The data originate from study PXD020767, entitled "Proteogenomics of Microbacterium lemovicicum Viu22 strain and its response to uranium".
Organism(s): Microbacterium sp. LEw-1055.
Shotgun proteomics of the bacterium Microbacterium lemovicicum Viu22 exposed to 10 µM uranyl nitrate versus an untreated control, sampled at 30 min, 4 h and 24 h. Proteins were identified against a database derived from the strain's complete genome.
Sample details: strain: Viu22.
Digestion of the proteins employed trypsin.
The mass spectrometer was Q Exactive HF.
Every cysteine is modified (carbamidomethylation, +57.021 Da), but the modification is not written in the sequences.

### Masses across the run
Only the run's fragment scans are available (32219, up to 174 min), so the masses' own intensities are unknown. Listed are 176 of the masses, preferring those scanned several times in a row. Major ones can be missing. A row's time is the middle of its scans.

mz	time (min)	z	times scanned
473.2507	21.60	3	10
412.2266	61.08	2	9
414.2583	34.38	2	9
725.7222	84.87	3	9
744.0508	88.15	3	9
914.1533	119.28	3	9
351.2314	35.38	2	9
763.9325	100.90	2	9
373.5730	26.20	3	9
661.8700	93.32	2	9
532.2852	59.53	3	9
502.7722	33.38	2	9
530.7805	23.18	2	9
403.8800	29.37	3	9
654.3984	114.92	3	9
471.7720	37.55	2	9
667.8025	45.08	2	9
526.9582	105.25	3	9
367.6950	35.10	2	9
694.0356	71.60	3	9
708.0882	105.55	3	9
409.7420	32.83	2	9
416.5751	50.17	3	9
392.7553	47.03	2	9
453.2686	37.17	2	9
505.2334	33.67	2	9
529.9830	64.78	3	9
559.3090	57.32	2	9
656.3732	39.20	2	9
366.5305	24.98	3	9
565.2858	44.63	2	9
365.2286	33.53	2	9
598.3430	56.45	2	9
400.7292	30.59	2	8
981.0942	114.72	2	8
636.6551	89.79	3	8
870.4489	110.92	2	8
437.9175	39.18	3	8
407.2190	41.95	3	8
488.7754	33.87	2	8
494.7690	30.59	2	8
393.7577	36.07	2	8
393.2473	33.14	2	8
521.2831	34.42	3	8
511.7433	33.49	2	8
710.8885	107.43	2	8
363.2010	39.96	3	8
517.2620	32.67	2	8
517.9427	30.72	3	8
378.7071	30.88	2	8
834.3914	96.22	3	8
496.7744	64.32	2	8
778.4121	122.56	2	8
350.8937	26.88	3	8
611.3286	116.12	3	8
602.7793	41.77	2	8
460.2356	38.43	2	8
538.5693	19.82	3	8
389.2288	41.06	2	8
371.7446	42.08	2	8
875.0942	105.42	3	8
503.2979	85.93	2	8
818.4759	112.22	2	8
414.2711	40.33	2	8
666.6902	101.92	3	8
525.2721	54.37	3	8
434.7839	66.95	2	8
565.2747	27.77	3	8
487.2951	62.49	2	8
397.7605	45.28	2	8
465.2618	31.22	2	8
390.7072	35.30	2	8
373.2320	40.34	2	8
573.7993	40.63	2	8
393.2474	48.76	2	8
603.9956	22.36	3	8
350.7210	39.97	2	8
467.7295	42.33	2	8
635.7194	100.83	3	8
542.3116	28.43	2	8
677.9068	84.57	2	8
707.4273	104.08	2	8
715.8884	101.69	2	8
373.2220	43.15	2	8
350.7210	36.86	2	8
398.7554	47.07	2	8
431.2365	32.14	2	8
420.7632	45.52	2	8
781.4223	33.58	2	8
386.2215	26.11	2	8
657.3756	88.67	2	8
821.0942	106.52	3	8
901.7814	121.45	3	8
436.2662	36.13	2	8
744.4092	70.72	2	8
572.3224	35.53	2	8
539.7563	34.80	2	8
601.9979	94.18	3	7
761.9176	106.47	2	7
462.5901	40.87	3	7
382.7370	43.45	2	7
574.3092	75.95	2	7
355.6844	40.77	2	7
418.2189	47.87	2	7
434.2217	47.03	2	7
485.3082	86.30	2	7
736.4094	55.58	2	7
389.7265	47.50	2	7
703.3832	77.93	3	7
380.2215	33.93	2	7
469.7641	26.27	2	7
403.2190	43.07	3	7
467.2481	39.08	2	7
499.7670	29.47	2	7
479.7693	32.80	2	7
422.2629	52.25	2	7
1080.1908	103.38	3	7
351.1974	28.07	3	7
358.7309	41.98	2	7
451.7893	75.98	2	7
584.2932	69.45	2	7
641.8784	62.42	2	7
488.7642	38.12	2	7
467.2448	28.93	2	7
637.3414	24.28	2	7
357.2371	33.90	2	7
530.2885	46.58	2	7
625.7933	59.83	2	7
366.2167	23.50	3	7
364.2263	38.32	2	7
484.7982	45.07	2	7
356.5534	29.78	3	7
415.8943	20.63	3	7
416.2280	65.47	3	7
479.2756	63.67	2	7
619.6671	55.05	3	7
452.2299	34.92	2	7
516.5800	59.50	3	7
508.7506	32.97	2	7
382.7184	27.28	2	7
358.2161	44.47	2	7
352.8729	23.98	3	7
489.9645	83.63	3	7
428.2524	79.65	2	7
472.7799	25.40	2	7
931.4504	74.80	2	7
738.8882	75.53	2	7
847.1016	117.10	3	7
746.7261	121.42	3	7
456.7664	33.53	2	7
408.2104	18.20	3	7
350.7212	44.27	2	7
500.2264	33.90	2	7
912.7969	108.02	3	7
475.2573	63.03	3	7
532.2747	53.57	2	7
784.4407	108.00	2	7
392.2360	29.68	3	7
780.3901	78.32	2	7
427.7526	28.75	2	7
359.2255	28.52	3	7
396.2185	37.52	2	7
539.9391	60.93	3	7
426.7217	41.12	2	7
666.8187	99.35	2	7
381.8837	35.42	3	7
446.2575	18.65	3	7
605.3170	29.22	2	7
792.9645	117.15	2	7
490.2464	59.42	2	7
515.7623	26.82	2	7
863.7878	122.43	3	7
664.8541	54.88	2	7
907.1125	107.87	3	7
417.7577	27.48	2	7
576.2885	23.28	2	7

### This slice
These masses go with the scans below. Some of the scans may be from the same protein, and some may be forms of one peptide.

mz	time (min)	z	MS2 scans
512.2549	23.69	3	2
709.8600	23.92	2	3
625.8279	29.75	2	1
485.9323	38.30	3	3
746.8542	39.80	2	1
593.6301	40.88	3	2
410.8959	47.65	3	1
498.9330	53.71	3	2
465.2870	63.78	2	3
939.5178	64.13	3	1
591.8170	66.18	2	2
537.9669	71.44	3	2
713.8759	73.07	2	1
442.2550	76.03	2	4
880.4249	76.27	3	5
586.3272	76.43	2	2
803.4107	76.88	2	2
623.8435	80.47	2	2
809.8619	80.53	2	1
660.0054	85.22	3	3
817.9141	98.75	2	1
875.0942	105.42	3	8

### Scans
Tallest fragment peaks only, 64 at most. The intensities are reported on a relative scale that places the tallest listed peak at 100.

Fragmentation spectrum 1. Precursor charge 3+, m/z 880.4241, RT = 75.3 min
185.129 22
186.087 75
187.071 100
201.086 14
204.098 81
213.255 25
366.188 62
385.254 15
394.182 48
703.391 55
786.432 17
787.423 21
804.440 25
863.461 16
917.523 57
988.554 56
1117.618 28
Rank 1: AANHPLVTLAETM(+15.99)DEGADKAAELANA
Probability: 90%
Peaks accounted for:
- int(LA), 185.13
- y2-H2O+, 186.09
- y2-NH3+, 187.07
- int(AE), 201.09
- y2+, 204.10
- a4+, 366.19
- b4+, 394.18
- b7+, 703.39
- b8-H2O+, 786.43
- y8+, 787.42
- b8+, 804.44
- b9+, 917.52
- b10+, 988.55
- b11+, 1117.62

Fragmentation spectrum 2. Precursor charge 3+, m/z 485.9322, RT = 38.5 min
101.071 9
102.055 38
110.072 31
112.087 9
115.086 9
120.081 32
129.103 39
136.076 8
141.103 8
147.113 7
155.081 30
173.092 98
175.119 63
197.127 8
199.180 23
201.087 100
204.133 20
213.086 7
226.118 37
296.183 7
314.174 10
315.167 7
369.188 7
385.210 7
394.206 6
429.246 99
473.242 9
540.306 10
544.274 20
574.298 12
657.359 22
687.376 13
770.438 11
Rank 1: RRPFPDLTSPNR
Probability: 90%
Peaks accounted for:
- immonium R-NH3, 112.09
- immonium F, 120.08
- y1+, 175.12
- b2-NH3+, 296.18
- y3-NH3+, 369.19
- b6++, 385.21
- y4+, 473.24
- b4-NH3+, 540.31
- y5+, 574.30
- y6+, 687.38
Another precursor seems to contribute: AELLDPQGK, 2+, precursor 485.76. Ions: y1+ 147.11, b2+ 201.09, y2+ 204.13, y4+ 429.25, y5+ 544.27, y6+ 657.36, y7+ 770.44

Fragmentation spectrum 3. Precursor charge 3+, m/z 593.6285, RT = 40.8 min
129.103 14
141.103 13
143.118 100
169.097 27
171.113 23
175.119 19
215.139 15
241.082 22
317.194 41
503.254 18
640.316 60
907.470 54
Rank 1: AVQEELSDPAVHADAAR
Probability: 90%
Source protein: Peptide chain release factor 1 (prfA, A0A4Y3QGY8, Microbacterium testaceum)
Peaks accounted for:
- int(PA-CO), 141.10
- a2+, 143.12
- int(PA), 169.10
- b2+, 171.11
- y1+, 175.12
- y3+, 317.19
- y5+, 503.25
- y6+, 640.32
- y9+, 907.47

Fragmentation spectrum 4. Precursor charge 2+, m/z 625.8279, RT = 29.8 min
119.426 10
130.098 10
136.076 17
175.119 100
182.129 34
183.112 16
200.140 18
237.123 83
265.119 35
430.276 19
Rank 1: TYAVDRDAAIR
Probability: 90%
Peaks accounted for:
- immonium Y, 136.08
- y1+, 175.12
- a2+, 237.12
- b2+, 265.12
- y4+, 430.28

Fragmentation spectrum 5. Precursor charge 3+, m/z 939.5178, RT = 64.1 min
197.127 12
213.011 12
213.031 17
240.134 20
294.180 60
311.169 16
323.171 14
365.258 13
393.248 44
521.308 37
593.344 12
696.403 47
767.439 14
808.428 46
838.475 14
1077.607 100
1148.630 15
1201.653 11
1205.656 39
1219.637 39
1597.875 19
Rank 1: VLAHTASGAPAATAPPVVGAPAAAAPPVVER
Probability: 90%
Peaks accounted for:
- int(PV), 197.13
- int(APA), 240.13
- int(PPV), 294.18
- int(APAA), 311.17
- int(PPVV), 393.25
- int(PPVVGA), 521.31
- b6+, 593.34
- y6+, 696.40
- y7+, 767.44
- b9+, 808.43
- y8+, 838.48
- y11+, 1077.61
- y12+, 1148.63
- y13+, 1205.66
- b14+, 1219.64
- y17+, 1597.88

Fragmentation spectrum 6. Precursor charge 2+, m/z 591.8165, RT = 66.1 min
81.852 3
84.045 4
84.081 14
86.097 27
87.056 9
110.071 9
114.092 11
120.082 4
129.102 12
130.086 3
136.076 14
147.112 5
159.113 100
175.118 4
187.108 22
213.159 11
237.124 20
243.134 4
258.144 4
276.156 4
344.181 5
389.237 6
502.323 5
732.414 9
Rank 1: SVTYTELLEK
Probability: 99%
Peaks accounted for:
- immonium E-H2O, 84.05
- immonium K-NH3, 84.08
- immonium L/I, 86.10
- y1-H2O+, 129.10
- y1-NH3+, 130.09
- immonium Y, 136.08
- y1+, 147.11
- a2+, 159.11
- b2+, 187.11
- int(EL), 243.13
- y2-H2O+, 258.14
- y2+, 276.16
- int(TEL), 344.18
- y3+, 389.24
- y4+, 502.32
- y6+, 732.41

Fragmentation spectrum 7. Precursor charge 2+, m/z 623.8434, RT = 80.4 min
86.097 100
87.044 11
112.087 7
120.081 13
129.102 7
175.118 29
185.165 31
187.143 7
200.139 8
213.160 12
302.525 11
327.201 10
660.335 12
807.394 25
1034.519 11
Rank 1: IVNLFLGEGER
Probability: 99%
Peaks accounted for:
- immonium L/I, 86.10
- immonium R-NH3, 112.09
- immonium F, 120.08
- y1+, 175.12
- a2+, 185.17
- b2+, 213.16
- b3+, 327.20
- y6+, 660.34
- y7+, 807.39
- y9+, 1034.52

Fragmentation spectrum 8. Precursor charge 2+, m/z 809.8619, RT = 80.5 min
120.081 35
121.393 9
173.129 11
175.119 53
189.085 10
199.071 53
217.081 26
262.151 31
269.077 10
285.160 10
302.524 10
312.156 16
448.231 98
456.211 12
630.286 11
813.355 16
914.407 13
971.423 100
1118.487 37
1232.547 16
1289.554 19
Rank 1: ESLGNFGTSYDWSR
Probability: 99%
Peaks accounted for:
- immonium F, 120.08
- y1+, 175.12
- a2+, 189.09
- b2-H2O+, 199.07
- b2+, 217.08
- y2+, 262.15
- b3-H2O+, 312.16
- y3+, 448.23
- b6-H2O+, 630.29
- y6+, 813.36
- y7+, 914.41
- y8+, 971.42
- y9+, 1118.49
- y10+, 1232.55
- y11+, 1289.55

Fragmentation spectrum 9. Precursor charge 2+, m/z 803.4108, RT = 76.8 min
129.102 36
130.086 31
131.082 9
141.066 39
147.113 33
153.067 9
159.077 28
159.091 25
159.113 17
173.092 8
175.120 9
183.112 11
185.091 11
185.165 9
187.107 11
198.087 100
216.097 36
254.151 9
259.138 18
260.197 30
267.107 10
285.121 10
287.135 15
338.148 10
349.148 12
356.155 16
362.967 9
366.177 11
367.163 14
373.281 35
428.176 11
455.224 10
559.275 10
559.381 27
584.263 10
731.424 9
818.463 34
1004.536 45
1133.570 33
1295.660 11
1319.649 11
Rank 1: GTGASVEWSGDSVLIK
Probability: 99%
Peaks accounted for:
- y1-H2O+, 129.10
- y1-NH3+, 130.09
- a2+, 131.08
- b2-H2O+, 141.07
- y1+, 147.11
- b2+, 159.08
- immonium W, 159.09
- int(SV-CO), 159.11
- int(SV), 187.11
- b3-H2O+, 198.09
- b3+, 216.10
- a4+, 259.14
- y2+, 260.20
- b4+, 287.14
- b5-H2O+, 356.16
- y3+, 373.28
- b6-H2O+, 455.22
- y5+, 559.38
- b7-H2O+, 584.26
- y7+, 731.42
- y8+, 818.46
- y9+, 1004.54
- y10+, 1133.57

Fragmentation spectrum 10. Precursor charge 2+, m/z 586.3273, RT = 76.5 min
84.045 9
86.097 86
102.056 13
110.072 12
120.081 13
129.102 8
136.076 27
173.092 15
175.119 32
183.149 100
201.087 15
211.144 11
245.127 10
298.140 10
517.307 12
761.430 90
Rank 1: AEPIPFSAALR
Probability: 99%
Peaks accounted for:
- immonium E-H2O, 84.05
- immonium L/I, 86.10
- immonium E, 102.06
- immonium F, 120.08
- a2+, 173.09
- y1+, 175.12
- int(PI-CO), 183.15
- b2+, 201.09
- int(PI), 211.14
- int(PF), 245.13
- b3+, 298.14
- y5+, 517.31
- y7+, 761.43

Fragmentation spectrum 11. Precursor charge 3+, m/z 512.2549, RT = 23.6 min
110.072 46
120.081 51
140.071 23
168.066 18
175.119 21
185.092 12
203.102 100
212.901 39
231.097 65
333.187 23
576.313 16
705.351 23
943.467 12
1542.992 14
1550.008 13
Rank 1: TELTFTHEKDASR
Probability: 99%
Peaks accounted for:
- immonium H, 110.07
- immonium F, 120.08
- y1+, 175.12
- a2+, 203.10
- b2+, 231.10
- y3+, 333.19
- y5+, 576.31
- y6+, 705.35
- y8+, 943.47

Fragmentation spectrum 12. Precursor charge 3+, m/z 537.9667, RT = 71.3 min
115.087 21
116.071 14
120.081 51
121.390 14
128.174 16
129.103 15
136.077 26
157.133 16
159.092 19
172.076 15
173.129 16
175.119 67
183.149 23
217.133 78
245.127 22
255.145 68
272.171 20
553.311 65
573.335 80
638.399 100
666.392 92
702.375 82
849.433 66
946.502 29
Rank 1: LGREPLPFETSLPR
Probability: 99%
Peaks accounted for:
- immonium F, 120.08
- y1+, 175.12
- int(PF-CO), 217.13
- int(PF), 245.13
- y2-NH3+, 255.15
- y2+, 272.17
- b5+, 553.31
- y5+, 573.34
- a6+, 638.40
- b6+, 666.39
- y6+, 702.38
- y7+, 849.43
- y8+, 946.50

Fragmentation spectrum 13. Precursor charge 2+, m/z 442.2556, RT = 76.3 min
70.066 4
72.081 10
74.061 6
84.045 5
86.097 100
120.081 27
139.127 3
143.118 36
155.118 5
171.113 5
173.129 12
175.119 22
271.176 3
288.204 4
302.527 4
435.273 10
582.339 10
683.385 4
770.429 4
Rank 1: LSTFFLR
Probability: 99%
Peaks accounted for:
- immonium T, 74.06
- immonium L/I, 86.10
- immonium F, 120.08
- a2+, 173.13
- y1+, 175.12
- y2-NH3+, 271.18
- y2+, 288.20
- y3+, 435.27
- y4+, 582.34
- y5+, 683.39
- y6+, 770.43

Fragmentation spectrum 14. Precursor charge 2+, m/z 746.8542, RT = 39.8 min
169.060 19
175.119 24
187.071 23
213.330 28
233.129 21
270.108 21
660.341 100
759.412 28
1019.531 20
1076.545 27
Rank 1: EGTEGPYVGNGGSIR
Probability: 90%
Source protein: 3-isopropylmalate dehydrogenase (NS220_18495, A0A147ENJ7, Microbacterium testaceum)
Peaks accounted for:
- b2-H2O+, 169.06
- y1+, 175.12
- b2+, 187.07
- b3-H2O+, 270.11
- y7+, 660.34
- y8+, 759.41
- y10+, 1019.53
- y11+, 1076.55

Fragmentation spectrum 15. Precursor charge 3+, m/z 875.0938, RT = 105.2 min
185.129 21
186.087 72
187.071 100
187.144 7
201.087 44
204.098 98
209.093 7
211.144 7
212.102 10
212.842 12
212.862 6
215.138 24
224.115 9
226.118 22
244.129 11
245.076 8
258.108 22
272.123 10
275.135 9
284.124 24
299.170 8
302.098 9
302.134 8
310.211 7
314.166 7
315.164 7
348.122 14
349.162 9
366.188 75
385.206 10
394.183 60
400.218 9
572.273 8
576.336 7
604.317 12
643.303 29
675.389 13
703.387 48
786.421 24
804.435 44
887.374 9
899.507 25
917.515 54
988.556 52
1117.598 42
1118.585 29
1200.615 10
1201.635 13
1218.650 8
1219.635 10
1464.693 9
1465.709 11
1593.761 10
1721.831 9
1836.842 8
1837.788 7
Against scan 1, this peptide measures about 15.99 Da lighter. The peaks in common include that scan's b4+, b7+, b8+, b9+, b10+, b11+ and y2+.
Rank 1: AANHPLVTLAETMDEGADKAAELANA
Probability: 99%
Peaks accounted for:
- int(LA), 185.13
- y2-H2O+, 186.09
- y2-NH3+, 187.07
- int(TL-CO), 187.14
- int(AE), 201.09
- y2+, 204.10
- int(PL), 211.14
- int(TL), 215.14
- int(DK), 244.13
- int(DE), 245.08
- y3-NH3+, 258.11
- int(AAE), 272.12
- y3+, 275.14
- int(AET-H2O), 284.12
- int(LAN), 299.17
- int(DEG), 302.10
- int(AET), 302.13
- int(PLV), 310.21
- int(ADK), 315.16
- int(TMD), 348.12
- int(NHP), 349.16
- a4+, 366.19
- int(AAEL), 385.21
- b4+, 394.18
- int(KAAE), 400.22
- b6+, 604.32
- a7+, 675.39
- b7+, 703.39
- b8-H2O+, 786.42
- b8+, 804.44
- b9-H2O+, 899.51
- b9+, 917.52
- b10+, 988.56
- b11+, 1117.60
- b12+, 1218.65
- b15+, 1593.76
- b18+, 1836.84

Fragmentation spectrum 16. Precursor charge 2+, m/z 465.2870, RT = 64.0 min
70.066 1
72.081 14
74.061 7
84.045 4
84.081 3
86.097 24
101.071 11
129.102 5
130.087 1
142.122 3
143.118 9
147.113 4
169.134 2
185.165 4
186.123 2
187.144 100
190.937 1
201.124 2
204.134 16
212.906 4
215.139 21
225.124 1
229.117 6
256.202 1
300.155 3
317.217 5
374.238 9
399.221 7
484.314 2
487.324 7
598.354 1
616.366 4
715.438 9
Rank 1: TLVELGIGK
Probability: 99%
Peaks accounted for:
- immonium V, 72.08
- a1+, 74.06
- immonium E-H2O, 84.05
- immonium K-NH3, 84.08
- immonium L/I, 86.10
- y1-H2O+, 129.10
- y1-NH3+, 130.09
- y1+, 147.11
- y2-H2O+, 186.12
- a2+, 187.14
- int(VE-CO), 201.12
- y2+, 204.13
- b2+, 215.14
- int(VE), 229.12
- int(ELG), 300.16
- y3+, 317.22
- y4+, 374.24
- int(VELG), 399.22
- y5+, 487.32
- y6-H2O+, 598.35
- y6+, 616.37
- y7+, 715.44

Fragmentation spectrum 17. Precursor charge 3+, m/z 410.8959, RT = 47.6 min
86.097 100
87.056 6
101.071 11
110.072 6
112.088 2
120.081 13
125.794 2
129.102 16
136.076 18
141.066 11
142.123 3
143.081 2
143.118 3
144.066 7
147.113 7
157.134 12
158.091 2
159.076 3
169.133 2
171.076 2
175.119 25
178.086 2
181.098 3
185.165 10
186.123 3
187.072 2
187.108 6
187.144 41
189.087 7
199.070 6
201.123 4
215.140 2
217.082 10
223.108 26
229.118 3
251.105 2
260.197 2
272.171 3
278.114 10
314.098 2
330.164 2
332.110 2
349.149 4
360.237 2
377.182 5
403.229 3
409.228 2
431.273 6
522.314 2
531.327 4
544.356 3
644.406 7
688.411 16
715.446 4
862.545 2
Rank 1: ADTDLAIKIDR
Probability: 99%
Peaks accounted for:
- immonium L/I, 86.10
- immonium R-NH3, 112.09
- y1-NH3+, 158.09
- a2+, 159.08
- y1+, 175.12
- b2+, 187.07
- int(DTD-H2O), 314.10
- int(DTD), 332.11
- y3+, 403.23
- y4+, 531.33
- y5+, 644.41
- y6+, 715.45
Another precursor seems to contribute: TLDTLGSLAGKR, 3+, precursor 411.24. Ions: b2+ 215.14, b3+ 330.16, y3+ 360.24, y4+ 431.27, y5+ 544.36, y7+ 688.41

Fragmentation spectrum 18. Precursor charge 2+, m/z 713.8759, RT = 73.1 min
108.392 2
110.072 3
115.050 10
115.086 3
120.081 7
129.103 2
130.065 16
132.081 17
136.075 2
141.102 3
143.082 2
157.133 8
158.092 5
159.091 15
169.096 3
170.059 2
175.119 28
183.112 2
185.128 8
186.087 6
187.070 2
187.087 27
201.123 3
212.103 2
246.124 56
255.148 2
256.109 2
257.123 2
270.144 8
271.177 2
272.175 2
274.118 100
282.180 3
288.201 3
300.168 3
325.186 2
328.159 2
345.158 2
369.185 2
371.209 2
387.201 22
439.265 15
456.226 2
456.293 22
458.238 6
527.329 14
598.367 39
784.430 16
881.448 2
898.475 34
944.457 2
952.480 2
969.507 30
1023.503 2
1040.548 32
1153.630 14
Rank 1: SWLAANADAAPALR
Probability: 99%
Peaks accounted for:
- int(AA-CO), 115.09
- int(AP-CO), 141.10
- int(AA), 143.08
- int(LA-CO), 157.13
- y1-NH3+, 158.09
- immonium W, 159.09
- int(AP), 169.10
- y1+, 175.12
- int(LA), 185.13
- int(AN), 186.09
- int(AD), 187.07
- a2+, 246.12
- b2-H2O+, 256.11
- int(AAN), 257.12
- y2-NH3+, 271.18
- int(WL-CO), 272.18
- b2+, 274.12
- int(PAL), 282.18
- y2+, 288.20
- int(WL), 300.17
- int(AANA), 328.16
- int(WLA), 371.21
- b3+, 387.20
- y4-NH3+, 439.27
- y4+, 456.29
- b4+, 458.24
- y5+, 527.33
- y6+, 598.37
- y8+, 784.43
- y9-NH3+, 881.45
- y9+, 898.48
- y10-NH3+, 952.48
- y10+, 969.51
- y11+, 1040.55
- y12+, 1153.63

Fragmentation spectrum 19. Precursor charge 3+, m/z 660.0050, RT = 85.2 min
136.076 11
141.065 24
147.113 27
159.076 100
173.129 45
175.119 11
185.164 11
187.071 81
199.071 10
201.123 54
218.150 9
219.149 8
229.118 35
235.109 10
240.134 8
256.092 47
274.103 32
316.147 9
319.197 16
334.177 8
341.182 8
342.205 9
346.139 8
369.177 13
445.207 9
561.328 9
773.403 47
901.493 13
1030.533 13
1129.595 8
Rank 1: DASLVESFVEKPDLETAK
Probability: 99%
Peaks accounted for:
- y1+, 147.11
- a2+, 159.08
- b2+, 187.07
- y2-NH3+, 201.12
- y2+, 218.15
- int(VE), 229.12
- int(SF), 235.11
- b3-H2O+, 256.09
- b3+, 274.10
- int(VES), 316.15
- y3+, 319.20
- int(SFV), 334.18
- int(KPD), 341.18
- b4-H2O+, 369.18
- y5+, 561.33
- y7+, 773.40
- y8+, 901.49
- y9+, 1030.53

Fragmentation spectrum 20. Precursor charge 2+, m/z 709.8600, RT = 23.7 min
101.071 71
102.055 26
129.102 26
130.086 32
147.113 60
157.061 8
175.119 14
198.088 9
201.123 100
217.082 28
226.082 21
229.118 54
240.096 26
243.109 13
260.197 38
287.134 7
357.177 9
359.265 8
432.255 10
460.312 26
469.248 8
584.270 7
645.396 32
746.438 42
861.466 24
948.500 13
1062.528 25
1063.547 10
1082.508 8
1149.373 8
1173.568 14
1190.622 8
Rank 1: VEQNSDTGQTVIK
Probability: 99%
Peaks accounted for:
- immonium Q, 101.07
- immonium E, 102.06
- y1-H2O+, 129.10
- y1-NH3+, 130.09
- y1+, 147.11
- a2+, 201.12
- int(DT), 217.08
- b2+, 229.12
- int(QN), 243.11
- y2+, 260.20
- int(TGQ), 287.13
- b3+, 357.18
- y3+, 359.27
- y4+, 460.31
- y6+, 645.40
- y7+, 746.44
- y8+, 861.47
- y9+, 948.50
- y11-NH3+, 1173.57

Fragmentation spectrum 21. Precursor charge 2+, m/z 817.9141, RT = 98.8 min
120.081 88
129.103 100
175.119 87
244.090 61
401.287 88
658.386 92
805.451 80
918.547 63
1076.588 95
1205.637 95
Rank 1: GGEGGAESALFAADLLR selected as M+1
Probability: 99%
Source protein: Peptide chain release factor 1 (prfA, A0A4Y3QGY8, Microbacterium testaceum)
Peaks accounted for:
- immonium F, 120.08
- y1+, 175.12
- b3+, 244.09
- y3+, 401.29
- y6+, 658.39
- y7+, 805.45
- y8+, 918.55
- y10+, 1076.59
- y11+, 1205.64

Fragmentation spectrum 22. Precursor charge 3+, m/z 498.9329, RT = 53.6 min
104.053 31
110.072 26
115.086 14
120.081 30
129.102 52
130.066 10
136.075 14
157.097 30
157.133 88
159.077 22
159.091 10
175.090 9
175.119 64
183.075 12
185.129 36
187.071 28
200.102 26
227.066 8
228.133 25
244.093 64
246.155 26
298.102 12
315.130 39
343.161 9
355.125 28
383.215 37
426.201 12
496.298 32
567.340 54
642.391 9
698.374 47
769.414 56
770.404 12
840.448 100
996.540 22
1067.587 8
Rank 1: IAQDAGVAAMALHAR
Probability: 99%
Peaks accounted for:
- immonium M, 104.05
- immonium H, 110.07
- int(GV-CO), 129.10
- int(GV), 157.10
- a2+, 157.13
- int(DA-CO), 159.08
- y1+, 175.12
- b2+, 185.13
- int(DA), 187.07
- int(AQ), 200.10
- int(AGV), 228.13
- int(QD), 244.09
- y2+, 246.16
- int(AQD), 315.13
- int(DAGV), 343.16
- y3+, 383.22
- y4+, 496.30
- y5+, 567.34
- y6+, 698.37
- y7+, 769.41
- y8+, 840.45
- y10+, 996.54
- y11+, 1067.59

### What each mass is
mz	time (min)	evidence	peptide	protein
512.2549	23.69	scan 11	TELTFTHEKDASR	-
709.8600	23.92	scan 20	VEQNSDTGQTVIK	-
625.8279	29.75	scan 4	TYAVDRDAAIR	-
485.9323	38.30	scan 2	RRPFPDLTSPNR	-
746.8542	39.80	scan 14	EGTEGPYVGNGGSIR	3-isopropylmalate dehydrogenase (A0A147ENJ7)
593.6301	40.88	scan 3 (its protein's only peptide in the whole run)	AVQEELSDPAVHADAAR	prfA (rests on one peptide)
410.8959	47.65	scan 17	ADTDLAIKIDR	-
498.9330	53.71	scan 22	IAQDAGVAAMALHAR	-
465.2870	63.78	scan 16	TLVELGIGK	-
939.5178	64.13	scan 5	VLAHTASGAPAATAPPVVGAPAAAAPPVVER	-
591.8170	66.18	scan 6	SVTYTELLEK	-
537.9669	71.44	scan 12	LGREPLPFETSLPR	-
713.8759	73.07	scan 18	SWLAANADAAPALR	-
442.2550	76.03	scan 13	LSTFFLR	-
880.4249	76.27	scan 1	AANHPLVTLAETM(+15.99)DEGADKAAELANA	-
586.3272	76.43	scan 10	AEPIPFSAALR	-
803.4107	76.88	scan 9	GTGASVEWSGDSVLIK	-
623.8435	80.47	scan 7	IVNLFLGEGER	-
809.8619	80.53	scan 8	ESLGNFGTSYDWSR	-
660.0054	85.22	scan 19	DASLVESFVEKPDLETAK	-
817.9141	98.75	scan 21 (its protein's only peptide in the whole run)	GGEGGAESALFAADLLR selected as M+1	prfA (rests on one peptide)
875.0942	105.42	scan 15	AANHPLVTLAETMDEGADKAAELANA	-

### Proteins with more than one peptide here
- Scans 3 and 21: 2 peptides of Peptide chain release factor 1 (prfA, A0A4Y3QGY8, Microbacterium testaceum). These scans cover residues 19-35 and 115-131 of its 363 residues.